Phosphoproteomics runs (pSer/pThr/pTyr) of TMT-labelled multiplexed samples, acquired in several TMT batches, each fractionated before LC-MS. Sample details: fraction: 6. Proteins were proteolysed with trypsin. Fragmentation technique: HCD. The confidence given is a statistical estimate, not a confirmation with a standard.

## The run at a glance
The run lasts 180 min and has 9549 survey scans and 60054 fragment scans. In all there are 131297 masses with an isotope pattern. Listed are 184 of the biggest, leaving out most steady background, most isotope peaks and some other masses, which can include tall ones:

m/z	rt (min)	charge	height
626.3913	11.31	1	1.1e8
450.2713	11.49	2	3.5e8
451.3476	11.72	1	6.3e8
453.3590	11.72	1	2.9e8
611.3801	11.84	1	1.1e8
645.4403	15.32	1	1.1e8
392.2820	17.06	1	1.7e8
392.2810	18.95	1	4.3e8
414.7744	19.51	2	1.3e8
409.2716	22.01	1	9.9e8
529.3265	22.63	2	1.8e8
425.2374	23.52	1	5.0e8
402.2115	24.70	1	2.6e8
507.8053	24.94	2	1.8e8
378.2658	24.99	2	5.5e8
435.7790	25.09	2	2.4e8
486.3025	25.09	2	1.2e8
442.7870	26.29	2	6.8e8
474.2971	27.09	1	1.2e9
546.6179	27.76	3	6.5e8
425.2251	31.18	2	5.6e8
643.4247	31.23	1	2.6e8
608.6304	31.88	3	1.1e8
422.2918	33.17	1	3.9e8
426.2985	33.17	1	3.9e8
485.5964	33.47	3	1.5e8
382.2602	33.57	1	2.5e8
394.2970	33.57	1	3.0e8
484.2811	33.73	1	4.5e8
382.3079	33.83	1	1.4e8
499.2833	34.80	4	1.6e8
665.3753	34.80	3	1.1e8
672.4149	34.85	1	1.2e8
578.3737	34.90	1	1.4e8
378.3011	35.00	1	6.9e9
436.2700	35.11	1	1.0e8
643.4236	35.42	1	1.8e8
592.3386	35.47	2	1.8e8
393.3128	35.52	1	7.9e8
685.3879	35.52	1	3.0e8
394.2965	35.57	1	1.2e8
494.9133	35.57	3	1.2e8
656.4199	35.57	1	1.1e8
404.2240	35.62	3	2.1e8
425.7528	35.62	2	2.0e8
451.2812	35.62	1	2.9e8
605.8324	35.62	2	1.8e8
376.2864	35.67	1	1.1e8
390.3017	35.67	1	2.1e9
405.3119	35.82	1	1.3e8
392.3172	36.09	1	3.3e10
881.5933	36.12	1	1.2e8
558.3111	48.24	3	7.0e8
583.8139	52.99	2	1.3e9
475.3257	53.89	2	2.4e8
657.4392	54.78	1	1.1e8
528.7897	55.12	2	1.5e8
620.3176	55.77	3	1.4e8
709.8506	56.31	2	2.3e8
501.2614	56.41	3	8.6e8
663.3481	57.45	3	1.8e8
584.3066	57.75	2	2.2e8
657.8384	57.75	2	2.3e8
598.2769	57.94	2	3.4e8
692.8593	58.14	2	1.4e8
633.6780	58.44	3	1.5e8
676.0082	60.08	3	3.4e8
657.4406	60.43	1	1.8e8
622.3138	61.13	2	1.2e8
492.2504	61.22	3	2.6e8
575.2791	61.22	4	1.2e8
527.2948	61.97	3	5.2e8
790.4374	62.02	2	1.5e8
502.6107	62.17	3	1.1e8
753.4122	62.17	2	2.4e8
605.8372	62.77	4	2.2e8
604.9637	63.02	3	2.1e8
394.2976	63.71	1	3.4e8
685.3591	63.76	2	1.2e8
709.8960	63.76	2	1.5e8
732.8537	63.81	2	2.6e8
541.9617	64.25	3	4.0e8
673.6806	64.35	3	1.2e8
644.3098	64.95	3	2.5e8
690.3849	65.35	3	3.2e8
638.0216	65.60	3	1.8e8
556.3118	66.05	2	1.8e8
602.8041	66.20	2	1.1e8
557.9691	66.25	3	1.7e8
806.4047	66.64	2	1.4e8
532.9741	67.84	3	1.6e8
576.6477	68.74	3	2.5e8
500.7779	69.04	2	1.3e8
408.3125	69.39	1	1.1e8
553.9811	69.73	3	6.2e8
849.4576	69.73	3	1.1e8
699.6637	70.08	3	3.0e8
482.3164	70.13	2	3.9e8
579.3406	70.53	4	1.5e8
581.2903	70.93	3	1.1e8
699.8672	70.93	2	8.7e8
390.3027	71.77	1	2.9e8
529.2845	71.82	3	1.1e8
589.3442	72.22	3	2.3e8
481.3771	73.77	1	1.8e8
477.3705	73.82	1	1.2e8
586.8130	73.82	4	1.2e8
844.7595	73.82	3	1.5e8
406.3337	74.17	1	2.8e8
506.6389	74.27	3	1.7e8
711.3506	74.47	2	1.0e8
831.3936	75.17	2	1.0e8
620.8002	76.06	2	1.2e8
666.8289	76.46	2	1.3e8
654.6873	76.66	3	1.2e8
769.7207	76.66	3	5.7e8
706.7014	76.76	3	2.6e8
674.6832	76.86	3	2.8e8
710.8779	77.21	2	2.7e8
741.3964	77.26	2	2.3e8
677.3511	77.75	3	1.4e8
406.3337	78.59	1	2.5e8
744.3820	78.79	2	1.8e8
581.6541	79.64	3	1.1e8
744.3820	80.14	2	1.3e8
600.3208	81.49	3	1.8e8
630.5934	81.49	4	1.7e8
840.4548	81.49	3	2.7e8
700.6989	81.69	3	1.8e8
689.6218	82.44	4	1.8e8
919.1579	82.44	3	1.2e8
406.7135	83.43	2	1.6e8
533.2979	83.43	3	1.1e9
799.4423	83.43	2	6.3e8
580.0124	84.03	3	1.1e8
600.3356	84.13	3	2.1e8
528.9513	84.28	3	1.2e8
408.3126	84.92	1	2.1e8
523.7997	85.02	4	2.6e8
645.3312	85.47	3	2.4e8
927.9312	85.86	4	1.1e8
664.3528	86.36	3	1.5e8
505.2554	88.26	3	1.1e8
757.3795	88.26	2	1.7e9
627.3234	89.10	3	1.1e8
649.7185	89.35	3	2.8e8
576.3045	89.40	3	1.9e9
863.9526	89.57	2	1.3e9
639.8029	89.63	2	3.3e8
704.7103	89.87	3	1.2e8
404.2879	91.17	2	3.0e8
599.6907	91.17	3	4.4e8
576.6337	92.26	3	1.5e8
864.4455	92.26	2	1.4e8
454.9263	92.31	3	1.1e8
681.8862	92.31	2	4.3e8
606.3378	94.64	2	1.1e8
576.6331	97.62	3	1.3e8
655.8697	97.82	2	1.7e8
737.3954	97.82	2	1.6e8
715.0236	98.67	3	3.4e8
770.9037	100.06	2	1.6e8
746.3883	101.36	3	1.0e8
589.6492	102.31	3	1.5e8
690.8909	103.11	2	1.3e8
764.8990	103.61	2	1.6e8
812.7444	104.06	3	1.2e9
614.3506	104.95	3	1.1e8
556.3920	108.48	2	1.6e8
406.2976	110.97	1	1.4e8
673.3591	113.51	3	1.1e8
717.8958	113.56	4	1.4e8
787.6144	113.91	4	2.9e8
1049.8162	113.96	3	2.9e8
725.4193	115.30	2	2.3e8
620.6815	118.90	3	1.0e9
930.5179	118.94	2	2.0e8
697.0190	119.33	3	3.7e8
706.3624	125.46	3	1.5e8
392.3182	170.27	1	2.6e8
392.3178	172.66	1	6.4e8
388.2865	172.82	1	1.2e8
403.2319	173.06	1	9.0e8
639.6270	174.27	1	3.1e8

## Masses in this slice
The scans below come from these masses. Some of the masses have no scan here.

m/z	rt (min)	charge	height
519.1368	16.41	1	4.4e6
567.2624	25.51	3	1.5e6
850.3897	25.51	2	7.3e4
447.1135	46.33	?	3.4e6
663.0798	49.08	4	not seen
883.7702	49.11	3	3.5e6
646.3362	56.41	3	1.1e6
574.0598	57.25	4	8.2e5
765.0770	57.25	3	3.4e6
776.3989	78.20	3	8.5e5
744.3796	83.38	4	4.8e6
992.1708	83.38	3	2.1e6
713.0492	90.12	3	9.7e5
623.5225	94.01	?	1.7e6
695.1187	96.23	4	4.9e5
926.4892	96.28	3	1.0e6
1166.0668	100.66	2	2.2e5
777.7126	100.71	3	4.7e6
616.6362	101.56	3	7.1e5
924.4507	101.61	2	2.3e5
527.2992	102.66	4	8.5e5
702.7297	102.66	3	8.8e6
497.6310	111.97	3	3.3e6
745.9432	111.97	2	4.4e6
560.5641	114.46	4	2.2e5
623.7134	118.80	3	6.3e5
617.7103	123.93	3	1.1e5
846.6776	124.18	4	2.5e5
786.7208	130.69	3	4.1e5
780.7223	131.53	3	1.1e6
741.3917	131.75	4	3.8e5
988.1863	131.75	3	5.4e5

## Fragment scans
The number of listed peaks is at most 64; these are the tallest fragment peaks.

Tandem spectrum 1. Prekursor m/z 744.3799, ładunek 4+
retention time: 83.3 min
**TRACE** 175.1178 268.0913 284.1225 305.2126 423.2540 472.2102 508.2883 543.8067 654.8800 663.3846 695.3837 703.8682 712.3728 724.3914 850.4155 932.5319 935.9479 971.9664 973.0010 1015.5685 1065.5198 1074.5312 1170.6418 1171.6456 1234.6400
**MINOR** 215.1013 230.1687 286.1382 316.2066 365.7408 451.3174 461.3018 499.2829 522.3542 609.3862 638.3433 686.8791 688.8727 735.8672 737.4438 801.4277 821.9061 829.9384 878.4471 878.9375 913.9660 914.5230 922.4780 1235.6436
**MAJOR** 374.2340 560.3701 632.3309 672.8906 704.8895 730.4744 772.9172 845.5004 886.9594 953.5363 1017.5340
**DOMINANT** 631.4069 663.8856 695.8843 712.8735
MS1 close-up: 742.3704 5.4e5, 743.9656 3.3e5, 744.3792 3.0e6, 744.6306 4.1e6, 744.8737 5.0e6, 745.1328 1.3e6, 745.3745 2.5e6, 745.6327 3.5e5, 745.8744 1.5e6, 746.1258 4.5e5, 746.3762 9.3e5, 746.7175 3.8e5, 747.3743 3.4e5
Fragment annotation: 286.1382 is int(AVD) | 305.2126 is cleaved tag | 451.3174 is y1 | 461.3018 is b2 | 522.3542 is y2 | 560.3701 is b3 | 609.3862 is y3 | 631.4069 is b4 | 632.3309 is y9-H3PO4(2+) | 688.8727 is y10-H3PO4(2+) | 724.3914 is y11-H3PO4(2+) | 730.4744 is b5 | 737.4438 is y4 | 772.9172 is y12-H3PO4(2+) | 801.4277 is y13-H3PO4(2+) | 821.9061 is y12(2+) | 829.9384 is y14-H3PO4(2+) | 845.5004 is b6 | 850.4155 is y13(2+) | 886.9594 is y15-H3PO4(2+) | 914.5230 is b7-H2O | 922.4780 is y16-H3PO4(2+) | 932.5319 is b7 | 935.9479 is y15(2+) | 973.0010 is y17-H3PO4(2+) | 1015.5685 is b8-H2O
Putative peptide: [+304.2071]-GVVAVDSTANGGPALGS[+79.9663]REDQSAK[+304.2071]
Assignment confidence: probable
Other possibilities: none

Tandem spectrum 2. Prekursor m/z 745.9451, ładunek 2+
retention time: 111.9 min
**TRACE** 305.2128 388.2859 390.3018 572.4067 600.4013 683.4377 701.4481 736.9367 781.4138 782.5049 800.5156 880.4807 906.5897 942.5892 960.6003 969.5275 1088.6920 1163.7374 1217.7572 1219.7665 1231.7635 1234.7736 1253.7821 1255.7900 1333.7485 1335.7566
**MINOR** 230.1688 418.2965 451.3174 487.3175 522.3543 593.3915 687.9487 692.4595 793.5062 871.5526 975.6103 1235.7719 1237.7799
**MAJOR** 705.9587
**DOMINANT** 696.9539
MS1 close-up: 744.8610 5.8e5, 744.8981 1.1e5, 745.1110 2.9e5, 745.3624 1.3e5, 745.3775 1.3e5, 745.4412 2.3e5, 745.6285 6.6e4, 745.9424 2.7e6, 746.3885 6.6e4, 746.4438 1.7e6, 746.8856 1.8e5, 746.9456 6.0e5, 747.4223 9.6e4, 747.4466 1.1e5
Fragment annotation: 305.2128 is cleaved tag | 390.3018 is a1 | 418.2965 is b1 | 451.3174 is y1 | 487.3175 is b2-H3PO4 | 522.3543 is y2 | 593.3915 is y3 | 600.4013 is b3-H3PO4 | 692.4595 is y4 | 696.9539 is prec-H3PO4(2+) | 701.4481 is b4-H3PO4 | 736.9367 is prec-H2O(2+) | 781.4138 is b4-H2O | 793.5062 is y5 | 800.5156 is b5-H3PO4 | 871.5526 is b6-H3PO4 | 880.4807 is b5-H2O | 906.5897 is y6 | 942.5892 is b7-H3PO4 | 969.5275 is b6 | 975.6103 is y7-H3PO4
Putative peptide: [+304.2071]-IS[+79.9663]LTVAAK[+304.2071]
Assignment confidence: secure
Other possibilities: none

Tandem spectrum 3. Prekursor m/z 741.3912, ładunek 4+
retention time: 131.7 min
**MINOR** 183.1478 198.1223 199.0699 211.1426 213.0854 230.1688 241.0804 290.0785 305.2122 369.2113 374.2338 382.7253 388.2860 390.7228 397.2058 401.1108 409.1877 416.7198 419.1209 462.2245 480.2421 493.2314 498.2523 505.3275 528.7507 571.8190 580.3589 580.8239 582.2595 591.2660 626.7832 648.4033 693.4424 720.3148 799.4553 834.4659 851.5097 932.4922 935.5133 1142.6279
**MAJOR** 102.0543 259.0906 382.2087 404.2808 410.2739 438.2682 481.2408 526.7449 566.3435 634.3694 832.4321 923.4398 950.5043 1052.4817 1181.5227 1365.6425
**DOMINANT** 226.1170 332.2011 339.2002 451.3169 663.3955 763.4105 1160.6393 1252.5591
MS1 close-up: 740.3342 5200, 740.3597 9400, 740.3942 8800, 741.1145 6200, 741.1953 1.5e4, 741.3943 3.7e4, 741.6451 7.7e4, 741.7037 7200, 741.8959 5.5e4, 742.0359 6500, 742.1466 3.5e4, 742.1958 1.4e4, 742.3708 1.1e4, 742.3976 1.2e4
Fragment annotation: 102.0543 is E immonium | 183.1478 is int(IP-CO) | 198.1223 is int(PQ-CO) | 211.1426 is int(IP) | 213.0854 is int(PD) | 226.1170 is int(PQ) | 241.0804 is int(EE-H2O) | 259.0906 is int(EE) | 290.0785 is int(EC[+57.0215]) | 305.2122 is cleaved tag | 332.2011 is y3(2+) | 339.2002 is int(IPQ) | 382.7253 is y4(2+) | 397.2058 is int(PIGE) | 401.1108 is int(EEC[+57.0215]-H2O) | 404.2808 is b1 | 419.1209 is int(EEC[+57.0215]) | 438.2682 is int(PQLV) | 451.3169 is y1 | 498.2523 is int(PIGET) | 505.3275 is b2 | 566.3435 is y2 | 571.8190 is y8-H2O(2+) | 580.8239 is y8(2+) | 634.3694 is b3 | 648.4033 is int(PQLVPI) | 663.3955 is y3 | 763.4105 is b4 | 799.4553 is y12(2+) | 923.4398 is b5 | 932.4922 is y6-H2O | 950.5043 is y6 | 1052.4817 is b6 | 1142.6279 is y8-H2O | 1160.6393 is y8 | 1181.5227 is b7 | 1252.5591 is b8 | 1365.6425 is b9
Putative peptide: [+304.2071]-VTEEC[+57.0215]EEAIPQLVPIGETPDK[+304.2071]
Assignment confidence: secure
Other possibilities: none

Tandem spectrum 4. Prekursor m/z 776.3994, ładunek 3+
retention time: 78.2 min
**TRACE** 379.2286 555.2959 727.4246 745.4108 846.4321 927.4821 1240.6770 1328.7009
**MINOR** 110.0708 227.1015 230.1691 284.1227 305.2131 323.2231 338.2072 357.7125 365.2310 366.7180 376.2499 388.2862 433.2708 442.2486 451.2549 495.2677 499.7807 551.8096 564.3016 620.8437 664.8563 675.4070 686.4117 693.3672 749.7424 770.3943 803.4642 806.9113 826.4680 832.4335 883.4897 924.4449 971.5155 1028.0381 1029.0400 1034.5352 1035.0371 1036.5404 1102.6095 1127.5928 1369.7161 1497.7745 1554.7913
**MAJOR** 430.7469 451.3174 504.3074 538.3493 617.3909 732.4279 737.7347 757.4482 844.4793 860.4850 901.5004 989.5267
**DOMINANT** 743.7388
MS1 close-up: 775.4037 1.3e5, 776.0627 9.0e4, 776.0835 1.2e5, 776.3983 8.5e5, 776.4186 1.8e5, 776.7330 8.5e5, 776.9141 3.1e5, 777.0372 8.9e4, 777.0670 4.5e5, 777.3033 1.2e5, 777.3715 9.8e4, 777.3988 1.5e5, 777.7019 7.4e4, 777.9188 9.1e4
Fragment annotation: 110.0708 is H immonium | 227.1015 is int(PE) | 284.1227 is int(GPE) | 305.2131 is cleaved tag | 338.2072 is y3(2+) | 357.7125 is y4-H2O(2+) | 366.7180 is y4(2+) | 376.2499 is b1 | 430.7469 is y6(2+) | 433.2708 is b2 | 451.3174 is y1 | 495.2677 is y7(2+) | 504.3074 is b3 | 538.3493 is y2 | 551.8096 is y8(2+) | 617.3909 is b4 | 664.8563 is y10(2+) | 675.4070 is y3 | 686.4117 is b5-H3PO4 | 693.3672 is y11(2+) | 732.4279 is y4 | 743.7388 is prec-H3PO4(3+) | 757.4482 is b6-H3PO4 | 770.3943 is prec-H2O(3+) | 803.4642 is y5 | 806.9113 is y14-H3PO4(2+) | 844.4793 is b7-H3PO4 | 846.4321 is b16-H3PO4(2+) | 860.4850 is y6 | 901.5004 is b8-H3PO4 | 924.4449 is b7-H2O | 927.4821 is y17-H3PO4(2+) | 971.5155 is y7-H2O | 989.5267 is y7 | 1102.6095 is y8 | 1127.5928 is b10-H3PO4 | 1240.6770 is b11-H3PO4 | 1328.7009 is y10 | 1369.7161 is b12-H3PO4 | 1497.7745 is b14-H3PO4 | 1554.7913 is b15-H3PO4
Putative peptide: [+304.2071]-AGAIS[+79.9663]ASGPELEGAGHSK[+304.2071]
Assignment confidence: probable
Other possibilities: none

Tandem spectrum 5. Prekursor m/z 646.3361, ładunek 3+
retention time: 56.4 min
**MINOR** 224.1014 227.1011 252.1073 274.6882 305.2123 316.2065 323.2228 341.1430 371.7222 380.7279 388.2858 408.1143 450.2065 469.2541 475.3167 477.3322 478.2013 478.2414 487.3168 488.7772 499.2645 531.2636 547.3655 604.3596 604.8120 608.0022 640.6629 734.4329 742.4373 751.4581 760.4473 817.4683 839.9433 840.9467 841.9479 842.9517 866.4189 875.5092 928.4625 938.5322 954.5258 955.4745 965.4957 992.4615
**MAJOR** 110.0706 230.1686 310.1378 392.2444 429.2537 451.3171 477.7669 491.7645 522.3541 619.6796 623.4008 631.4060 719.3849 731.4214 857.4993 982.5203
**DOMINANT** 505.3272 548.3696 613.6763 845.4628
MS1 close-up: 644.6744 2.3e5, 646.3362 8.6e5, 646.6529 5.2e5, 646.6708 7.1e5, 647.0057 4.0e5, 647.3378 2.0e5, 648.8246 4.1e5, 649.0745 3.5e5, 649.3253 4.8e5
Fragment annotation: 110.0706 is H immonium | 227.1011 is int(PE) | 252.1073 is int(NH) | 274.6882 is y2(2+) | 305.2123 is cleaved tag | 316.2065 is y3-H3PO4(2+) | 341.1430 is int(PEN) | 380.7279 is y4-H3PO4(2+) | 392.2444 is b1 | 408.1143 is int(PET[+79.9663]) | 429.2537 is y5-H3PO4(2+) | 451.3171 is y1 | 477.3322 is a2 | 478.2013 is int(PENH) | 478.2414 is y5(2+) | 487.3168 is b2-H2O | 491.7645 is b6(2+) | 505.3272 is b2 | 548.3696 is y2 | 604.8120 is b8(2+) | 613.6763 is prec-H3PO4(3+) | 631.4060 is y3-H3PO4 | 640.6629 is prec-NH3(3+) | 731.4214 is b4 | 760.4473 is y4-H3PO4 | 817.4683 is a5 | 845.4628 is b5 | 857.4993 is y5-H3PO4 | 954.5258 is a6 | 955.4745 is y5 | 965.4957 is b6-NH3 | 982.5203 is b6
Putative peptide: [+304.2071]-SIPENHPET[+79.9663]PK[+304.2071]
Assignment confidence: secure
Other possibilities: none

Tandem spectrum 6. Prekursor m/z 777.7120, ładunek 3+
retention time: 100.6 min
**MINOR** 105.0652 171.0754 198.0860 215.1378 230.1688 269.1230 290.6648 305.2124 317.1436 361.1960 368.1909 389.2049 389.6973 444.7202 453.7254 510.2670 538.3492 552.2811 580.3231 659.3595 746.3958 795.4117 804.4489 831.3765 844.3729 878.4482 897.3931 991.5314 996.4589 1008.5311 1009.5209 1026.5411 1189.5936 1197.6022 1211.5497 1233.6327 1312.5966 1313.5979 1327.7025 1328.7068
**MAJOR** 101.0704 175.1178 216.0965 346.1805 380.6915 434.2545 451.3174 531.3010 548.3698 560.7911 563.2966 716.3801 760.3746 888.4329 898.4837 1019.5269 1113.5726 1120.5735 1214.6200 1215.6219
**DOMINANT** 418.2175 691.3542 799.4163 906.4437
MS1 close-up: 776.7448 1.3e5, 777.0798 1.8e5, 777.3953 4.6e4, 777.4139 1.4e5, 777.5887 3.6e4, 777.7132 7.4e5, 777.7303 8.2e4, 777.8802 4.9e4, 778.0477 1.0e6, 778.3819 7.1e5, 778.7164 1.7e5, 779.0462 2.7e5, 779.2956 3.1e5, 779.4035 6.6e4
Fragment annotation: 101.0704 is Q immonium | 175.1178 is y1 | 198.0860 is int(QS-H2O) | 215.1378 is int(IT) | 216.0965 is int(QS) | 305.2124 is cleaved tag | 317.1436 is int(TSQ) | 361.1960 is y2 | 418.2175 is y3 | 434.2545 is b1 | 531.3010 is y4 | 563.2966 is b2 | 659.3595 is y5 | 691.3542 is b3 | 716.3801 is y6 | 760.3746 is b4-H2O | 799.4163 is y7-H3PO4 | 878.4482 is a5 | 888.4329 is b5-H2O | 897.3931 is y7 | 898.4837 is y8-H3PO4 | 906.4437 is b5 | 991.5314 is a6 | 996.4589 is y8 | 1019.5269 is b6 | 1026.5411 is y9-H3PO4 | 1113.5726 is y10-H3PO4 | 1120.5735 is b7 | 1189.5936 is b8-H2O | 1211.5497 is y10 | 1214.6200 is y11-H3PO4 | 1215.6219 is y11-H3PO4+i | 1312.5966 is y11 | 1313.5979 is y11+i | 1327.7025 is y12-H3PO4 | 1328.7068 is y12-H3PO4+i
Putative peptide: [+304.2071]-EEQSQITSQVT[+79.9663]GQIGWR
Assignment confidence: secure
Other possibilities: none

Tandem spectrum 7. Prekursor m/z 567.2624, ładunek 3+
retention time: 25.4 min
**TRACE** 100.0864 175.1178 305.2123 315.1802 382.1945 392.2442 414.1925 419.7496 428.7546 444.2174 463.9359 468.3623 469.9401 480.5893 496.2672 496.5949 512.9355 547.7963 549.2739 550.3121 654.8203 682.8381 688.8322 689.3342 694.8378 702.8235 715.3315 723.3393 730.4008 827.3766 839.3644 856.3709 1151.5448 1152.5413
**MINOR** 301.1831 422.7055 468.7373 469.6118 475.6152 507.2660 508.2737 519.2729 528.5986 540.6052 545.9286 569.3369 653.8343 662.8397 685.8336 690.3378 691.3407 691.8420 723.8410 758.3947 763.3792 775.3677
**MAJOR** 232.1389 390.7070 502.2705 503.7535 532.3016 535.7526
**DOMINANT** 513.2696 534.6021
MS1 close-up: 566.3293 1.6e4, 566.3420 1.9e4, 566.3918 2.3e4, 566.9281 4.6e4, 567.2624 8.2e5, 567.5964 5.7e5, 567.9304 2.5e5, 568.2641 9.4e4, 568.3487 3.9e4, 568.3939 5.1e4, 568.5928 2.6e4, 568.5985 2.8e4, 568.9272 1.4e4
Fragment annotation: 175.1178 is y1 | 232.1389 is y2 | 305.2123 is cleaved tag | 390.7070 is y7-CH4SO(2+) | 392.2442 is b1 | 414.1925 is y7-NH3(2+) | 422.7055 is y7(2+) | 444.2174 is y4 | 503.7535 is y9-CH4SO(2+) | 532.3016 is b3-H3PO4 | 534.6021 is prec-H3PO4(3+) | 535.7526 is y9(2+) | 545.9286 is prec-CH4SO(3+) | 685.8336 is b10-H3PO4(2+) | 758.3947 is b5-H3PO4 | 827.3766 is y7-NH3 | 856.3709 is b5
Putative peptide: [+304.2071]-SAS[+79.9663]PEPM[+15.9949]RPDGR
Assignment confidence: probable
Other possibilities: none

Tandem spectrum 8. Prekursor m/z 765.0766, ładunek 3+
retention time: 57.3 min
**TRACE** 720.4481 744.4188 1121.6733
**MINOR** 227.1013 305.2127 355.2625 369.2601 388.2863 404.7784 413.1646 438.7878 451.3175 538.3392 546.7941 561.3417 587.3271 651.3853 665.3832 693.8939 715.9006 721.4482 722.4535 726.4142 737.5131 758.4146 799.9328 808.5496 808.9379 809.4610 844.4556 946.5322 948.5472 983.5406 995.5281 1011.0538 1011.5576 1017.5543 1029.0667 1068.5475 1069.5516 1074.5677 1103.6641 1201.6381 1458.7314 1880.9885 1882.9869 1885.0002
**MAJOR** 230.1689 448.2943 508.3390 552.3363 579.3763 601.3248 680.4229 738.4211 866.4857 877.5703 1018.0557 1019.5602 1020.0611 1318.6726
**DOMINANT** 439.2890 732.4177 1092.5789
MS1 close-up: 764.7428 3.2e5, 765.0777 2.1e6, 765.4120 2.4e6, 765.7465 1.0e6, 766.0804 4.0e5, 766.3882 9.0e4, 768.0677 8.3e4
Fragment annotation: 227.1013 is int(PE) | 305.2127 is cleaved tag | 369.2601 is b1(2+) | 404.7784 is b2(2+) | 413.1646 is int(EPEG) | 439.2890 is b3-H3PO4(2+) | 451.3175 is y1 | 508.3390 is y2 | 546.7941 is y8(2+) | 552.3363 is b5-H3PO4(2+) | 579.3763 is y3 | 601.3248 is b5(2+) | 665.3832 is b7-H3PO4(2+) | 680.4229 is y4 | 693.8939 is b8-H3PO4(2+) | 732.4177 is prec-H3PO4(3+) | 737.5131 is b1 | 758.4146 is b9-H3PO4(2+) | 808.5496 is b2 | 808.9379 is b10-H3PO4(2+) | 809.4610 is y5 | 844.4556 is b11-H3PO4(2+) | 866.4857 is y6 | 877.5703 is b3-H3PO4 | 995.5281 is y7 | 1074.5677 is y8-H2O | 1092.5789 is y8 | 1103.6641 is b5-H3PO4 | 1201.6381 is b5 | 1318.6726 is y10 | 1458.7314 is y12-H3PO4
Putative peptide: [+304.2071]-K[+304.2071]AS[+79.9663]PEPEGETAGK[+304.2071]
Assignment confidence: secure
Other possibilities: none

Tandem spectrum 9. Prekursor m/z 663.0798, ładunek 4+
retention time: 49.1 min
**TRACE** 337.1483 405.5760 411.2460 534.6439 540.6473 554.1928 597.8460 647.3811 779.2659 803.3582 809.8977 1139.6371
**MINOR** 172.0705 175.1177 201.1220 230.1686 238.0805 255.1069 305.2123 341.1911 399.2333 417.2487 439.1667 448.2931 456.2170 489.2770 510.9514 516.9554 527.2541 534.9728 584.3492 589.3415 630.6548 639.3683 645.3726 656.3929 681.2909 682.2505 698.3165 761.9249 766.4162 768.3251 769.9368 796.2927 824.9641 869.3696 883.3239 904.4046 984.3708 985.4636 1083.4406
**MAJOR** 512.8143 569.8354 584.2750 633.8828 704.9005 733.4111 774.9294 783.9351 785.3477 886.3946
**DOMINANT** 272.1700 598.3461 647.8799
Fragment annotation: 172.0705 is int(NG) | 175.1177 is y1 | 201.1220 is int(TV) | 272.1700 is y2 | 305.2123 is cleaved tag | 341.1911 is y3-H3PO4 | 439.1667 is y3 | 448.2931 is b3(2+) | 456.2170 is y4-H3PO4 | 512.8143 is b4(2+) | 527.2541 is y5-H3PO4 | 554.1928 is y4 | 569.8354 is b5(2+) | 584.2750 is y6-H3PO4 | 589.3415 is b6-H2O(2+) | 598.3461 is b6(2+) | 639.3683 is b7-NH3(2+) | 647.8799 is b7(2+) | 682.2505 is y6 | 698.3165 is y7-H3PO4 | 704.9005 is b8(2+) | 733.4111 is b9(2+) | 774.9294 is b10-H2O(2+) | 779.2659 is y7-NH3 | 783.9351 is b10(2+) | 785.3477 is y8-H3PO4 | 796.2927 is y7 | 883.3239 is y8 | 886.3946 is y9-H3PO4 | 984.3708 is y9 | 985.4636 is y10-H3PO4 | 1083.4406 is y10
Putative peptide: [+304.2071]-K[+304.2071]GTENGVNGTVTSNGADS[+79.9663]PR
Assignment confidence: secure
Other possibilities: none

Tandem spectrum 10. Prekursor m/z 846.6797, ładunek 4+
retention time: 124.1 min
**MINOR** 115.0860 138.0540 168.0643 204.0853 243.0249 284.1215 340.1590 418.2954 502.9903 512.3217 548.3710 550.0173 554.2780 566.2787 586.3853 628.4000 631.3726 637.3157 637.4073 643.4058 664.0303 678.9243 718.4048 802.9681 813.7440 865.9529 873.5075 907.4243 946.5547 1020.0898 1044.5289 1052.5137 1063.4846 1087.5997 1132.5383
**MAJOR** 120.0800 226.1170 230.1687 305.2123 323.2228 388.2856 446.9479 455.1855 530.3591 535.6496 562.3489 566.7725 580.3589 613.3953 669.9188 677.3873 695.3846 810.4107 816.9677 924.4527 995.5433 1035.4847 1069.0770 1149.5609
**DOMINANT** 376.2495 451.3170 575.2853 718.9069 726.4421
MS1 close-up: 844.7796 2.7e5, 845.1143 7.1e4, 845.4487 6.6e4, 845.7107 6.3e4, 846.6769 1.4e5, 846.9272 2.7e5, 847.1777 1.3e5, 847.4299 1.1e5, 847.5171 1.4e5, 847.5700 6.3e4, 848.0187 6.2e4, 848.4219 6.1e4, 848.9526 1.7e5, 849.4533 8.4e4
Fragment annotation: 120.0800 is F immonium | 226.1170 is int(PQ) | 305.2123 is cleaved tag | 340.1590 is int(PQN) | 376.2495 is b1 | 451.3170 is y1 | 455.1855 is int(PQND) | 530.3591 is int(PK[+304.2071]) | 554.2780 is int(PVLED) | 562.3489 is y2-H2O | 566.2787 is y7-H2O(2+) | 566.7725 is y7-NH3(2+) | 575.2853 is y7(2+) | 580.3589 is y2 | 586.3853 is b3 | 628.4000 is b7-H3PO4(2+) | 643.4058 is b4 | 677.3873 is b7(2+) | 695.3846 is y3 | 718.9069 is b8-H3PO4(2+) | 726.4421 is b5-H3PO4 | 810.4107 is y4 | 816.9677 is b10-H3PO4(2+) | 865.9529 is b10(2+) | 873.5075 is b11-H3PO4(2+) | 907.4243 is y5-NH3 | 924.4527 is y5 | 995.5433 is b13-H3PO4(2+) | 1035.4847 is y6-NH3 | 1044.5289 is b13(2+) | 1052.5137 is y6 | 1069.0770 is b14-H3PO4(2+) | 1132.5383 is y7-NH3 | 1149.5609 is y7
Putative peptide: [+304.2071]-APLGT[+79.9663]PK[+304.2071]T[+79.9663]PVLEDFPQNDDEK[+304.2071]
Assignment confidence: secure
Other possibilities: none

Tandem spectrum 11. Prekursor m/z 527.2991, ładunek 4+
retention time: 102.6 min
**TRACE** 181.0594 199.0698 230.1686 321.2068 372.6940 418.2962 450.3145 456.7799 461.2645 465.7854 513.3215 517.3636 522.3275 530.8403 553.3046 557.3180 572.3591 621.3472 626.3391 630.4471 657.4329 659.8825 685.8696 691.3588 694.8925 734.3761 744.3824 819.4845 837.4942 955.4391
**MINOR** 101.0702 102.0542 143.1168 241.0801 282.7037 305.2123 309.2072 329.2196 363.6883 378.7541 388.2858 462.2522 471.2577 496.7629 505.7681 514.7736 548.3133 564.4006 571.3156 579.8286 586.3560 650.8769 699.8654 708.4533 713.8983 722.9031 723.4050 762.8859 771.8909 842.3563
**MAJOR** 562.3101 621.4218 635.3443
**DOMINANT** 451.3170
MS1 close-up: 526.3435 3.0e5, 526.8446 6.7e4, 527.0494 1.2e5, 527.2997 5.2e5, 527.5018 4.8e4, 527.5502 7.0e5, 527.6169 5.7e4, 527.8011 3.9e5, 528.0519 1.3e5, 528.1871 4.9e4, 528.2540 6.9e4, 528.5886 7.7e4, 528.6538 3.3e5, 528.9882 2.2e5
Fragment annotation: 101.0702 is Q immonium | 102.0542 is E immonium | 282.7037 is y2(2+) | 305.2123 is cleaved tag | 329.2196 is b3-H3PO4(2+) | 378.7541 is b4-H3PO4(2+) | 451.3170 is y1 | 462.2522 is b5-H2O(2+) | 465.7854 is b6-H3PO4(2+) | 471.2577 is b5(2+) | 505.7681 is b6-H2O(2+) | 514.7736 is b6(2+) | 522.3275 is b7-H3PO4(2+) | 562.3101 is b7-H2O(2+) | 564.4006 is y2 | 571.3156 is b7(2+) | 586.3560 is b8-H3PO4(2+) | 621.4218 is y3 | 626.3391 is b8-H2O(2+) | 635.3443 is b8(2+) | 650.8769 is b9-H3PO4(2+) | 657.4329 is b3-H3PO4 | 691.3588 is b9-NH3(2+) | 699.8654 is b9(2+) | 708.4533 is y4 | 722.9031 is b11-H3PO4(2+) | 723.4050 is b11-H3PO4(2+)+i | 734.3761 is b10-H2O(2+) | 762.8859 is b11-H2O(2+) | 771.8909 is b11(2+) | 819.4845 is y5-H2O | 837.4942 is y5
Putative peptide: [+304.2071]-RLT[+79.9663]VSSLQESGLK[+304.2071]
Assignment confidence: probable
Other possibilities: none

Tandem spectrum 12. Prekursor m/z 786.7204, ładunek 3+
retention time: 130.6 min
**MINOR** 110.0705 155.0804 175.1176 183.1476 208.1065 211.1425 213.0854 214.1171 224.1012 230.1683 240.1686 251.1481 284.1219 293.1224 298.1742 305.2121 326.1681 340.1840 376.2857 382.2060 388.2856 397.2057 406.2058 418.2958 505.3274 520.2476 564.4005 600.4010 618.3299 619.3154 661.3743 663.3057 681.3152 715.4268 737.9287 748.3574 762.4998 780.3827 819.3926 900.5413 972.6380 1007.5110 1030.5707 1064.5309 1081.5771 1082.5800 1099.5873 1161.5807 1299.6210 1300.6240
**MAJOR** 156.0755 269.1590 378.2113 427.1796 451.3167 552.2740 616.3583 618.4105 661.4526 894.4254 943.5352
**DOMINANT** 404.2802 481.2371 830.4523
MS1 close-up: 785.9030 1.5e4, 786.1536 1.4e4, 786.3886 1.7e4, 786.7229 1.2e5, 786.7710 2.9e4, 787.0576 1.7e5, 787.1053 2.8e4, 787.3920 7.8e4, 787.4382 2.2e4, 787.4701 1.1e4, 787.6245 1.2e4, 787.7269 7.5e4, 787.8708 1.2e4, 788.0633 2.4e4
Fragment annotation: 110.0705 is H immonium | 155.0804 is int(PG) | 156.0755 is y1 | 213.0854 is int(PD) | 214.1171 is int(NV) | 251.1481 is y2-H2O | 269.1590 is y2 | 284.1219 is int(APD) | 305.2121 is cleaved tag | 326.1681 is int(PDI) | 376.2857 is a1 | 382.2060 is int(PGIN) | 397.2057 is int(VEAP) | 404.2802 is b1 | 427.1796 is int(PDVD) | 481.2371 is y4 | 552.2740 is y5 | 616.3583 is b3 | 663.3057 is y6-H2O | 681.3152 is y6 | 715.4268 is b4 | 780.3827 is y7 | 830.4523 is b5 | 894.4254 is y8 | 943.5352 is b6 | 1007.5110 is y9 | 1030.5707 is b7 | 1064.5309 is y10 | 1099.5873 is b8-H3PO4 | 1161.5807 is y11
Putative peptide: [+304.2071]-VPDVDISS[+79.9663]PGINVEAPDIH
Assignment confidence: secure
Other possibilities: none

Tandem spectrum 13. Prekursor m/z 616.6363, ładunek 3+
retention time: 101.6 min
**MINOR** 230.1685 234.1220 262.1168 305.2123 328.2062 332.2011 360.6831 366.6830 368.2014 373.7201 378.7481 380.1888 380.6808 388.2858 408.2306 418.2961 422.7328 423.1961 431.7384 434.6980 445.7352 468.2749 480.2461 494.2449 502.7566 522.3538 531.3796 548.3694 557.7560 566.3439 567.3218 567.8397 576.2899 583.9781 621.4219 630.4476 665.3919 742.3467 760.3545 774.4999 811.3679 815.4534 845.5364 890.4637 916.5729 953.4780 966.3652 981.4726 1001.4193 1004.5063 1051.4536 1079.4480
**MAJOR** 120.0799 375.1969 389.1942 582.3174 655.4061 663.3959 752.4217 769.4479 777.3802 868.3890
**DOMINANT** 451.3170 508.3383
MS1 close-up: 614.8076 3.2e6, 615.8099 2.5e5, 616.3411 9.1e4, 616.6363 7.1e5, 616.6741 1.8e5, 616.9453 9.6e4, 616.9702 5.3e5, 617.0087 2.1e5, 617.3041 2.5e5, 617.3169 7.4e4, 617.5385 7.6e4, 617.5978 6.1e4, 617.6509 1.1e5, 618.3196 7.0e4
Fragment annotation: 120.0799 is F immonium | 234.1220 is int(NF-CO) | 262.1168 is int(NF) | 305.2123 is cleaved tag | 328.2062 is y3(2+) | 451.3170 is y1 | 468.2749 is b1 | 508.3383 is y2 | 582.3174 is b2 | 583.9781 is prec-H3PO4(3+) | 655.4061 is y3 | 742.3467 is b3 | 752.4217 is y4-NH3 | 769.4479 is y4 | 811.3679 is b4-H3PO4 | 868.3890 is b5-H3PO4 | 966.3652 is b5 | 981.4726 is b6-H3PO4 | 1051.4536 is a6 | 1079.4480 is b6
Putative peptide: [+304.2071]-YNC[+57.0215]S[+79.9663]GLNFGK[+304.2071]
Assignment confidence: secure
Other possibilities: none

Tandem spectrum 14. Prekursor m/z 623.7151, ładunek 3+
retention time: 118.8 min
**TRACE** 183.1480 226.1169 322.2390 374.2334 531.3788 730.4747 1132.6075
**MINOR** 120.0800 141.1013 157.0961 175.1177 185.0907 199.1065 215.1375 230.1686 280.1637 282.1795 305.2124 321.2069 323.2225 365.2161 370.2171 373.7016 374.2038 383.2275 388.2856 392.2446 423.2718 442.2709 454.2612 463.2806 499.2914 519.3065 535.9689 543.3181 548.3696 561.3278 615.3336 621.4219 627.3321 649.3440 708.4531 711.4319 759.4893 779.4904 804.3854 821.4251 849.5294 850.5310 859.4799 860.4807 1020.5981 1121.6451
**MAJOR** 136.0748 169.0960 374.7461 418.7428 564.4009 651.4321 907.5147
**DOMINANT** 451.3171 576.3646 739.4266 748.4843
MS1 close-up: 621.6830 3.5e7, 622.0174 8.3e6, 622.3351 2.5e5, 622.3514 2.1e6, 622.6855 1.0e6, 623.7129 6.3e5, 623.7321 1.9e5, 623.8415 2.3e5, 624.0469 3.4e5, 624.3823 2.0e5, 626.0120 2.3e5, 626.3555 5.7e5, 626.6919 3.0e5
Fragment annotation: 136.0748 is Y immonium | 141.1013 is int(PA-CO) | 157.0961 is int(PS-CO) | 169.0960 is int(PA) | 185.0907 is int(PS) | 199.1065 is int(TP) | 215.1375 is int(LT) | 282.1795 is int(PAL) | 305.2124 is cleaved tag | 374.2038 is int(LYP) | 374.7461 is y4(2+) | 383.2275 is int(PALT) | 392.2446 is b1 | 451.3171 is y1 | 463.2806 is b2 | 548.3696 is a3 | 564.4009 is y2 | 576.3646 is b3 | 651.4321 is y3 | 711.4319 is a4 | 730.4747 is y4-H2O | 739.4266 is b4 | 748.4843 is y4 | 849.5294 is y5 | 907.5147 is b6 | 1020.5981 is b7 | 1121.6451 is b8
Putative peptide: [+304.2071]-SALYPALTPSIK[+304.2071]
Assignment confidence: secure
Other possibilities: none

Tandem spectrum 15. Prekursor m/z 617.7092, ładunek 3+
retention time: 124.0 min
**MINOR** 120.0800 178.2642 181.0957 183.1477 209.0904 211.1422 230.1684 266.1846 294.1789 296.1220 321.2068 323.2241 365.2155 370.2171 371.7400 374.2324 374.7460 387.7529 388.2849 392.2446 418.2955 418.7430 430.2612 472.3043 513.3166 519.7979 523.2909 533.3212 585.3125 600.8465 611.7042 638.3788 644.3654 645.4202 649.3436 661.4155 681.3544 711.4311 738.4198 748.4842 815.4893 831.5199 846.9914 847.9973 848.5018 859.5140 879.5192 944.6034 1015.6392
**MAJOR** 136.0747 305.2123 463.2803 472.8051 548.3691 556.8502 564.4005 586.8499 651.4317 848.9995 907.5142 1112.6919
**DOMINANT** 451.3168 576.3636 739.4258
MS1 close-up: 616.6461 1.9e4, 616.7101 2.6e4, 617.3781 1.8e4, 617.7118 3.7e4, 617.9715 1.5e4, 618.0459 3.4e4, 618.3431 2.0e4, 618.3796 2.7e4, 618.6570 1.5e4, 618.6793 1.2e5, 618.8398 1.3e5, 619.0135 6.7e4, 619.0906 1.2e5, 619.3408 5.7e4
Compared with scan 14, the neutral mass is about 18.02 Da lighter. Recurring here: scan 14's b3, b4, b6, y1, y2, y3, y4 and y4(2+). Shifted by that mass: scan 14's y5 to 831.5199.
Fragment annotation: 136.0747 is Y immonium | 181.0957 is int(T[-18.0106]P) | 294.1789 is int(LT[-18.0106]P) | 305.2123 is cleaved tag | 365.2155 is int(PALT[-18.0106]) | 374.7460 is y4(2+) | 392.2446 is b1 | 451.3168 is y1 | 463.2803 is b2 | 472.8051 is y6(2+) | 548.3691 is a3 | 556.8502 is y8(2+) | 564.4005 is y2 | 576.3636 is b3 | 611.7042 is prec-H2O(3+) | 638.3788 is y9(2+) | 651.4317 is y3 | 711.4311 is a4 | 739.4258 is b4 | 748.4842 is y4 | 831.5199 is y5 | 879.5192 is a6 | 907.5142 is b6 | 944.6034 is y6 | 1015.6392 is y7 | 1112.6919 is y8
Putative peptide: [+304.2071]-SALYPALT[-18.0106]PSIK[+304.2071]
Assignment confidence: probable
Other possibilities: none

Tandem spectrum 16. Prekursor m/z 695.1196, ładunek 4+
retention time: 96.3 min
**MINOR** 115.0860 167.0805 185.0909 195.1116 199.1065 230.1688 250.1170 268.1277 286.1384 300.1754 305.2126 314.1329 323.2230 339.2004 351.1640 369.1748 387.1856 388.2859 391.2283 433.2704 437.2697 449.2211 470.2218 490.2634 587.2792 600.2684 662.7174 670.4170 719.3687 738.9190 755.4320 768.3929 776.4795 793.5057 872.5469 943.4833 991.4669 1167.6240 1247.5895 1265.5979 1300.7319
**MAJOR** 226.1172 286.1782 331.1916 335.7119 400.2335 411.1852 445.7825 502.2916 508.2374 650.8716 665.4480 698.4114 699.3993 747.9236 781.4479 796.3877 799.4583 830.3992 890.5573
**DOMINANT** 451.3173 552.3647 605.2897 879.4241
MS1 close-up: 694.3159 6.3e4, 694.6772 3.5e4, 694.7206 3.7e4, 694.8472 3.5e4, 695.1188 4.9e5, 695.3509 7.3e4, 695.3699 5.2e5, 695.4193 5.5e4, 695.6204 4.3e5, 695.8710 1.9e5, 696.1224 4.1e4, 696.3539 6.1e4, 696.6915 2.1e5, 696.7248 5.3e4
Fragment annotation: 167.0805 is int(PS-H2O) | 185.0909 is int(PS) | 195.1116 is int(PP) | 199.1065 is int(TP) | 226.1172 is int(PQ) | 268.1277 is int(TPS-H2O) | 286.1384 is int(TPS) | 305.2126 is cleaved tag | 314.1329 is int(PTD) | 339.2004 is int(PQL) | 387.1856 is int(TPST) | 411.1852 is int(PPTD) | 433.2704 is b2 | 437.2697 is y5-NH3(2+) | 445.7825 is y5(2+) | 451.3173 is y1 | 490.2634 is int(PPPPT) | 502.2916 is b3-H3PO4 | 508.2374 is int(PPPTD) | 552.3647 is y2 | 600.2684 is b3 | 605.2897 is int(PPPPTD) | 650.8716 is y9(2+) | 665.4480 is y3 | 698.4114 is b5-H3PO4 | 699.3993 is y10(2+) | 738.9190 is y11-H2O(2+) | 747.9236 is y11(2+) | 768.3929 is a5 | 776.4795 is y4-NH3 | 793.5057 is y4 | 796.3877 is b5 | 799.4583 is b6-H3PO4 | 872.5469 is y5-H2O | 879.4241 is b6-H2O | 890.5573 is y5 | 1265.5979 is b10-H2O | 1300.7319 is y9
Putative peptide: [+304.2071]-GAS[+79.9663]PVTPSTTPPPPTDPQLTK[+304.2071]
Assignment confidence: secure
Other possibilities: none

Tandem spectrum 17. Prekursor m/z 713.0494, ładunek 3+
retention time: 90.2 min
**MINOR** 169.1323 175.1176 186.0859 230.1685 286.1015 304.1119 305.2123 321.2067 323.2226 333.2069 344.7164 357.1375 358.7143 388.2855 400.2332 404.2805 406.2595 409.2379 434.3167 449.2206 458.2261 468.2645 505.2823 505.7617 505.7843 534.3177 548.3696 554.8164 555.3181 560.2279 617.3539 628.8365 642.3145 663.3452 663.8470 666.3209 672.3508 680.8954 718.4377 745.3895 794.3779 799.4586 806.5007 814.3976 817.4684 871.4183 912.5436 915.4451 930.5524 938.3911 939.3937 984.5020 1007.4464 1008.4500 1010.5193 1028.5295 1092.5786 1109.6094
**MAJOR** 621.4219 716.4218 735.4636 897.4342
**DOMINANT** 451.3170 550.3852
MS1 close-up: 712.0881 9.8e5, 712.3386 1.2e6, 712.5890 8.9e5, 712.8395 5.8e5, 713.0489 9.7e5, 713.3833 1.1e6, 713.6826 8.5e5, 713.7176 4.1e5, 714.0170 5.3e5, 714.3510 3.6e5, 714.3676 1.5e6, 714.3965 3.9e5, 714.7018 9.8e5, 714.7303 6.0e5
Fragment annotation: 186.0859 is int(AN) | 286.1015 is int(SDT-H2O) | 304.1119 is int(SDT) | 305.2123 is cleaved tag | 406.2595 is b1 | 451.3170 is y1 | 534.3177 is b2 | 550.3852 is y2 | 617.3539 is b3-H3PO4 | 621.4219 is y3 | 716.4218 is b4-H3PO4 | 718.4377 is y4-NH3 | 735.4636 is y4 | 806.5007 is y5 | 814.3976 is b4 | 817.4684 is b5-H3PO4 | 897.4342 is b5-H2O | 915.4451 is b5 | 930.5524 is b6-H3PO4 | 1010.5193 is b6-H2O | 1028.5295 is b6 | 1092.5786 is y8-NH3 | 1109.6094 is y8
Putative peptide: [+304.2071]-TQT[+79.9663]VTISDTANAVK[+304.2071]
Assignment confidence: secure
Other possibilities: none

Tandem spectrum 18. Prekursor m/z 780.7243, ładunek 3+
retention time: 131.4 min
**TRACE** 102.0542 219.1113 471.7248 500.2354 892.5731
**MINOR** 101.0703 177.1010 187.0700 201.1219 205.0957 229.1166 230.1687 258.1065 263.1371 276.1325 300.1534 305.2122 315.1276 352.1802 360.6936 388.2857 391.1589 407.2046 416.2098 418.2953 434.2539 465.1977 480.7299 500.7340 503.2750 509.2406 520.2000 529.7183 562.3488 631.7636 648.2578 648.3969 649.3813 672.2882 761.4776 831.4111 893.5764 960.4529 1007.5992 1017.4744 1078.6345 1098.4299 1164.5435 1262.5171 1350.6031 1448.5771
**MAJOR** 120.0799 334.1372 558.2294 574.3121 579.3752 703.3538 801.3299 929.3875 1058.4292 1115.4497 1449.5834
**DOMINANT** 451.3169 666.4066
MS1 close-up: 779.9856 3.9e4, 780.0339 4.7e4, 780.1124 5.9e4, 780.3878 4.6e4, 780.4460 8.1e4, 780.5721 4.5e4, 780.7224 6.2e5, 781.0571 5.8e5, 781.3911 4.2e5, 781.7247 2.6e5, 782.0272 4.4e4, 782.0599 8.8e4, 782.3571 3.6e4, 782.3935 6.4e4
Fragment annotation: 101.0703 is Q immonium | 102.0542 is E immonium | 120.0799 is F immonium | 177.1010 is int(GF-CO) | 187.0700 is int(EG) | 201.1219 is int(LS) | 205.0957 is int(GF) | 219.1113 is int(FA) | 229.1166 is int(DI) | 258.1065 is int(EQ) | 276.1325 is int(GFA) | 300.1534 is int(ADI) | 305.2122 is cleaved tag | 315.1276 is int(QEG) | 334.1372 is int(EGF) | 391.1589 is int(GFAD) | 434.2539 is b1 | 451.3169 is y1 | 503.2750 is b2-H3PO4 | 562.3488 is y2-NH3 | 574.3121 is b3-H3PO4 | 579.3752 is y2 | 648.3969 is y3-H2O | 649.3813 is y3-NH3 | 666.4066 is y3 | 672.2882 is b3 | 703.3538 is b4-H3PO4 | 761.4776 is y4-H2O | 801.3299 is b4 | 831.4111 is b5-H3PO4 | 892.5731 is y5 | 893.5764 is y5+i | 929.3875 is b5 | 960.4529 is b6-H3PO4 | 1007.5992 is y6 | 1017.4744 is b7-H3PO4 | 1058.4292 is b6 | 1078.6345 is y7 | 1098.4299 is b7-NH3 | 1115.4497 is b7 | 1164.5435 is b8-H3PO4 | 1262.5171 is b8 | 1350.6031 is b10-H3PO4 | 1448.5771 is b10 | 1449.5834 is b10+i
Putative peptide: [+304.2071]-ES[+79.9663]AEQEGFADILSQK[+304.2071]
Assignment confidence: secure
Other possibilities: none

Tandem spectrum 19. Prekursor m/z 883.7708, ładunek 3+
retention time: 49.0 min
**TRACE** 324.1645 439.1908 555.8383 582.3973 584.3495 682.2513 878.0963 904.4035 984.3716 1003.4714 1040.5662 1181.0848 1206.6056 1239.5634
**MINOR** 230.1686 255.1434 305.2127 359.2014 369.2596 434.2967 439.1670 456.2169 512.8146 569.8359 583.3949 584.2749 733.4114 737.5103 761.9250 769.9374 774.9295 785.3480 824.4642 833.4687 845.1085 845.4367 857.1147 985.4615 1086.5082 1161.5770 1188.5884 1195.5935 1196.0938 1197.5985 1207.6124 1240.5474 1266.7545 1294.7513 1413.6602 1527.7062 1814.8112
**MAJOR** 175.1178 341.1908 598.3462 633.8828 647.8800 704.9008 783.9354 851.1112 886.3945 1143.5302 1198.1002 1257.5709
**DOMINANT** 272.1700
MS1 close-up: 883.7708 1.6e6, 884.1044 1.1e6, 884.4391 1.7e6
Same neutral mass as scan 9, at another charge and at about the same time. Recurring here: scan 9's b8(2+), b9(2+), b10(2+), y1, y2, y3, y6 and y9.
Fragment annotation: 175.1178 is y1 | 255.1434 is y2-NH3 | 272.1700 is y2 | 305.2127 is cleaved tag | 341.1908 is y3-H3PO4 | 369.2596 is b1(2+) | 439.1670 is y3 | 456.2169 is y4-H3PO4 | 512.8146 is b4(2+) | 569.8359 is b5(2+) | 584.2749 is y6-H3PO4 | 598.3462 is b6(2+) | 647.8800 is b7(2+) | 682.2513 is y6 | 704.9008 is b8(2+) | 733.4114 is b9(2+) | 737.5103 is b1 | 774.9295 is b10-H2O(2+) | 783.9354 is b10(2+) | 785.3480 is y8-H3PO4 | 824.4642 is b11-H2O(2+) | 833.4687 is b11(2+) | 851.1112 is prec-H3PO4(3+) | 878.0963 is prec-NH3(3+) | 886.3945 is y9-H3PO4 | 984.3716 is y9 | 985.4615 is y10-H3PO4 | 1086.5082 is y11-H3PO4 | 1143.5302 is y12-H3PO4 | 1257.5709 is y13-H3PO4 | 1266.7545 is a7 | 1294.7513 is b7 | 1413.6602 is y15-H3PO4 | 1527.7062 is y16-H3PO4 | 1814.8112 is y19-H3PO4
Putative peptide: [+304.2071]-K[+304.2071]GTENGVNGTVTSNGADS[+79.9663]PR
Assignment confidence: secure
Other possibilities: none

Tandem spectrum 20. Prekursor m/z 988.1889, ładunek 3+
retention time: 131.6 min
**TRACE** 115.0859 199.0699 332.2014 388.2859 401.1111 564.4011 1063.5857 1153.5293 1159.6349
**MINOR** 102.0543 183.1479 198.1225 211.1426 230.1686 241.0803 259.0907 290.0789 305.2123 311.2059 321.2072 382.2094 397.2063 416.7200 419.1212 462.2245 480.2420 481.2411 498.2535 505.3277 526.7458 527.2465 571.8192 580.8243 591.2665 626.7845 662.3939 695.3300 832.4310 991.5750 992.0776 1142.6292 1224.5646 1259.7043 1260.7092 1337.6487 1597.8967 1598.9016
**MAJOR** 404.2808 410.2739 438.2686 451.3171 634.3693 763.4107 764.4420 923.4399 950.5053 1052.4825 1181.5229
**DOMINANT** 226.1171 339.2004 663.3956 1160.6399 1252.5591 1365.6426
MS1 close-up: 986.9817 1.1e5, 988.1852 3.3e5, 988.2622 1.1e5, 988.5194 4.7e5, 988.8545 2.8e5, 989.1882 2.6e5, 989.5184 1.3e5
The same neutral mass as scan 3, at another charge and at about the same time. Shared peaks include that scan's b8, b9, y1, y3, y3(2+), y6, y8 and y8(2+).
Fragment annotation: 102.0543 is E immonium | 183.1479 is int(IP-CO) | 198.1225 is int(PQ-CO) | 211.1426 is int(IP) | 226.1171 is int(PQ) | 241.0803 is int(EE-H2O) | 259.0907 is int(EE) | 290.0789 is int(EC[+57.0215]) | 305.2123 is cleaved tag | 332.2014 is y3(2+) | 339.2004 is int(IPQ) | 397.2063 is int(PIGE) | 401.1111 is int(EEC[+57.0215]-H2O) | 404.2808 is b1 | 419.1212 is int(EEC[+57.0215]) | 438.2686 is int(PQLV) | 451.3171 is y1 | 498.2535 is int(PIGET) | 505.3277 is b2 | 571.8192 is y8-H2O(2+) | 580.8243 is y8(2+) | 634.3693 is b3 | 663.3956 is y3 | 763.4107 is b4 | 764.4420 is y4 | 923.4399 is b5 | 950.5053 is y6 | 1052.4825 is b6 | 1063.5857 is y7 | 1142.6292 is y8-H2O | 1153.5293 is a7 | 1160.6399 is y8 | 1181.5229 is b7 | 1224.5646 is a8 | 1252.5591 is b8 | 1259.7043 is y9 | 1260.7092 is y9+i | 1337.6487 is a9 | 1365.6426 is b9 | 1597.8967 is y12 | 1598.9016 is y12+i
Putative peptide: [+304.2071]-VTEEC[+57.0215]EEAIPQLVPIGETPDK[+304.2071]
Assignment confidence: secure
Other possibilities: none

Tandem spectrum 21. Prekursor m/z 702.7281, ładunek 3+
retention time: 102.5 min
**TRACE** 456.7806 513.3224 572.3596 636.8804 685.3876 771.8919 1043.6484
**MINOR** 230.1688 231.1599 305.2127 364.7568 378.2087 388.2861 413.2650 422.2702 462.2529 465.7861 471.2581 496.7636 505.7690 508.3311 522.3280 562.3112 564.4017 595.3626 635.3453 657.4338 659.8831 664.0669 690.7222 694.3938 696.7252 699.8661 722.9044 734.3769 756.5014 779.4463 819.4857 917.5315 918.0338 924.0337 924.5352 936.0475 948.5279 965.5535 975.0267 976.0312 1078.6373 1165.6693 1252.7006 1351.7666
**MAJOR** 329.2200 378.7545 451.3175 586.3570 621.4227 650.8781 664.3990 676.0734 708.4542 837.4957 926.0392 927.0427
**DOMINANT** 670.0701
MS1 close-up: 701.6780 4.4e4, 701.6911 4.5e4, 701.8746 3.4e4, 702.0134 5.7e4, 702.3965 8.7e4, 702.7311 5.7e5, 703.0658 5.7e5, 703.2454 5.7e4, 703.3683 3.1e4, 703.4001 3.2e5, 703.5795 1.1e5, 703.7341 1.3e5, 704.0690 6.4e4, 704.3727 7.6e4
The same neutral mass as scan 11, in a different charge state and at about the same time. Recurring here: scan 11's b8(2+), b9(2+), b11(2+), y1, y2, y3, y4 and y5.
Fragment annotation: 231.1599 is b1(2+) | 305.2127 is cleaved tag | 329.2200 is b3-H3PO4(2+) | 378.2087 is b3(2+) | 378.7545 is b4-H3PO4(2+) | 422.2702 is b5-H3PO4(2+) | 451.3175 is y1 | 462.2529 is b5-H2O(2+) | 465.7861 is b6-H3PO4(2+) | 471.2581 is b5(2+) | 505.7690 is b6-H2O(2+) | 522.3280 is b7-H3PO4(2+) | 562.3112 is b7-H2O(2+) | 564.4017 is y2 | 586.3570 is b8-H3PO4(2+) | 621.4227 is y3 | 635.3453 is b8(2+) | 650.8781 is b9-H3PO4(2+) | 657.4338 is b3-H3PO4 | 670.0701 is prec-H3PO4(3+) | 694.3938 is b10-H3PO4(2+) | 696.7252 is prec-H2O(3+) | 699.8661 is b9(2+) | 708.4542 is y4 | 722.9044 is b11-H3PO4(2+) | 734.3769 is b10-H2O(2+) | 756.5014 is b4-H3PO4 | 771.8919 is b11(2+) | 779.4463 is b12-H3PO4(2+) | 819.4857 is y5-H2O | 837.4957 is y5 | 948.5279 is y6-NH3 | 965.5535 is y6 | 1043.6484 is b7-H3PO4 | 1078.6373 is y7 | 1165.6693 is y8 | 1252.7006 is y9 | 1351.7666 is y10
Putative peptide: [+304.2071]-RLT[+79.9663]VSSLQESGLK[+304.2071]
Assignment confidence: secure
Other possibilities: none

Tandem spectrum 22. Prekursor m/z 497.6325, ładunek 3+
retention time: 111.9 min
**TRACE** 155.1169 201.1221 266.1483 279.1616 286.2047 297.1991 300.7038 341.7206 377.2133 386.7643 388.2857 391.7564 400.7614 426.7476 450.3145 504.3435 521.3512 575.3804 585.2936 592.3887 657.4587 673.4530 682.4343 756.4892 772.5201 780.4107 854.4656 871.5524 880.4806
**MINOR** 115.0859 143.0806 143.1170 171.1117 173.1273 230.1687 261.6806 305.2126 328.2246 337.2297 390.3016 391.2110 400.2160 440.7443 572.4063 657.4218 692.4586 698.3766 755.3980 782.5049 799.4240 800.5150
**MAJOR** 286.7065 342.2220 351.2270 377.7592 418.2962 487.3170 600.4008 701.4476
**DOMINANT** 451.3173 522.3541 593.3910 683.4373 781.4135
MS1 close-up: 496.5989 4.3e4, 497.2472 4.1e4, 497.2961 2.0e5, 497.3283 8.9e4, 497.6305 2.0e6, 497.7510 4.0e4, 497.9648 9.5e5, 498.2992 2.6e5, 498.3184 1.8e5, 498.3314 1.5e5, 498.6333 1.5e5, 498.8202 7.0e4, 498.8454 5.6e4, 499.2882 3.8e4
The same neutral mass as scan 2, at another charge and at about the same time. The peaks in common include that scan's b1, y1, y2, y3 and y4.
Fragment annotation: 115.0859 is int(AA-CO) | 143.0806 is int(AA) | 143.1170 is int(VA-CO) | 171.1117 is int(VA) | 173.1273 is int(TV-CO) | 201.1221 is int(TV) | 261.6806 is y2(2+) | 297.1991 is y3(2+) | 305.2126 is cleaved tag | 390.3016 is a1 | 418.2962 is b1 | 451.3173 is y1 | 487.3170 is b2-H3PO4 | 504.3435 is y2-H2O | 522.3541 is y2 | 575.3804 is y3-H2O | 585.2936 is b2 | 593.3910 is y3 | 600.4008 is b3-H3PO4 | 692.4586 is y4 | 698.3766 is b3 | 701.4476 is b4-H3PO4 | 781.4135 is b4-H2O | 799.4240 is b4 | 800.5150 is b5-H3PO4 | 871.5524 is b6-H3PO4 | 880.4806 is b5-H2O
Putative peptide: [+304.2071]-IS[+79.9663]LTVAAK[+304.2071]
Assignment confidence: secure
Other possibilities: none

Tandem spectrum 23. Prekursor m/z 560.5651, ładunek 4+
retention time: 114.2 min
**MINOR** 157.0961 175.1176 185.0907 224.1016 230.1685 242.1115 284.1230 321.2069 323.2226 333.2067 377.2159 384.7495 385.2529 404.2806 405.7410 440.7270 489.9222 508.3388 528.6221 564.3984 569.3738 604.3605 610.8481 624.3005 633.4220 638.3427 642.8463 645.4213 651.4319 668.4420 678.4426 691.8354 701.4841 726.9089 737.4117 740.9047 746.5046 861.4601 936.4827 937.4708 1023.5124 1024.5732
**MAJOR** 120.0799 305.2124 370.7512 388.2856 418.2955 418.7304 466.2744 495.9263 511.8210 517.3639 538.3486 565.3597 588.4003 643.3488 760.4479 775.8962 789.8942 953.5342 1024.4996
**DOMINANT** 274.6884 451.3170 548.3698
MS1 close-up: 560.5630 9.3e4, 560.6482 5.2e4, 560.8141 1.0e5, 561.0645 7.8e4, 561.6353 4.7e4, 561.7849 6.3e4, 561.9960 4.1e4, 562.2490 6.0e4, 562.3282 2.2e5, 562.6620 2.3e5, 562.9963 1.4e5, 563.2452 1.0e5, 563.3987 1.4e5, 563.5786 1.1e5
Fragment annotation: 274.6884 is y2(2+) | 305.2124 is cleaved tag | 418.2955 is b1 | 451.3170 is y1 | 517.3639 is b2 | 548.3698 is y2 | 588.4003 is b3 | 642.8463 is b9-H3PO4(2+) | 643.3488 is b9-H3PO4(2+)+i | 691.8354 is b9(2+) | 701.4841 is b4 | 740.9047 is b11-H3PO4(2+) | 789.8942 is b11(2+) | 1024.5732 is y6
Putative peptide: [+304.2071]-IVALM[+15.9949]ETHS[+79.9663]PVLPK[+304.2071]
Assignment confidence: probable
Other possibilities: [+304.2071]-IVALM[+15.9949]ET[+79.9663]HSPVLPK[+304.2071], outside chance
Positional isomers that this scan does not fully resolve.

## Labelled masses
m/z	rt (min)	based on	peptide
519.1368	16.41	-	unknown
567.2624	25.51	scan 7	[+304.2071]-SAS[+79.9663]PEPM[+15.9949]RPDGR
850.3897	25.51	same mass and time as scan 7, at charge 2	[+304.2071]-SAS[+79.9663]PEPM[+15.9949]RPDGR
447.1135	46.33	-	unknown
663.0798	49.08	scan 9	[+304.2071]-K[+304.2071]GTENGVNGTVTSNGADS[+79.9663]PR
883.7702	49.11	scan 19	[+304.2071]-K[+304.2071]GTENGVNGTVTSNGADS[+79.9663]PR
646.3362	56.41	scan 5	[+304.2071]-SIPENHPET[+79.9663]PK[+304.2071]
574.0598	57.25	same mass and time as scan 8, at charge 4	[+304.2071]-K[+304.2071]AS[+79.9663]PEPEGETAGK[+304.2071]
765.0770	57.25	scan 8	[+304.2071]-K[+304.2071]AS[+79.9663]PEPEGETAGK[+304.2071]
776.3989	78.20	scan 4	[+304.2071]-AGAIS[+79.9663]ASGPELEGAGHSK[+304.2071]
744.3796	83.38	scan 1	[+304.2071]-GVVAVDSTANGGPALGS[+79.9663]REDQSAK[+304.2071]
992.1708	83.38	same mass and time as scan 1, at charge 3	[+304.2071]-GVVAVDSTANGGPALGS[+79.9663]REDQSAK[+304.2071]
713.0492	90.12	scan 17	[+304.2071]-TQT[+79.9663]VTISDTANAVK[+304.2071]
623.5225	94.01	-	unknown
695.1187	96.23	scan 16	[+304.2071]-GAS[+79.9663]PVTPSTTPPPPTDPQLTK[+304.2071]
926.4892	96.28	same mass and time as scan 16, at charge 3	[+304.2071]-GAS[+79.9663]PVTPSTTPPPPTDPQLTK[+304.2071]
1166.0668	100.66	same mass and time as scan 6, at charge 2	[+304.2071]-EEQSQITSQVT[+79.9663]GQIGWR
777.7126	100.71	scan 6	[+304.2071]-EEQSQITSQVT[+79.9663]GQIGWR
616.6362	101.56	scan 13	[+304.2071]-YNC[+57.0215]S[+79.9663]GLNFGK[+304.2071]
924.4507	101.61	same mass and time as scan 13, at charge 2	[+304.2071]-YNC[+57.0215]S[+79.9663]GLNFGK[+304.2071]
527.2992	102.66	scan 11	[+304.2071]-RLT[+79.9663]VSSLQESGLK[+304.2071]
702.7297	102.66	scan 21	[+304.2071]-RLT[+79.9663]VSSLQESGLK[+304.2071]
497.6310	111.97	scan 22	[+304.2071]-IS[+79.9663]LTVAAK[+304.2071]
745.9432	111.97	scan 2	[+304.2071]-IS[+79.9663]LTVAAK[+304.2071]
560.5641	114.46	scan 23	[+304.2071]-IVALM[+15.9949]ETHS[+79.9663]PVLPK[+304.2071] (site uncertain)
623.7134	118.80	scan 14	[+304.2071]-SALYPALTPSIK[+304.2071]
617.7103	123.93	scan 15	[+304.2071]-SALYPALT[-18.0106]PSIK[+304.2071]
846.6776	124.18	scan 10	[+304.2071]-APLGT[+79.9663]PK[+304.2071]T[+79.9663]PVLEDFPQNDDEK[+304.2071]
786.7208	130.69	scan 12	[+304.2071]-VPDVDISS[+79.9663]PGINVEAPDIH
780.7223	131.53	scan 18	[+304.2071]-ES[+79.9663]AEQEGFADILSQK[+304.2071]
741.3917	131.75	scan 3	[+304.2071]-VTEEC[+57.0215]EEAIPQLVPIGETPDK[+304.2071]
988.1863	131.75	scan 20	[+304.2071]-VTEEC[+57.0215]EEAIPQLVPIGETPDK[+304.2071]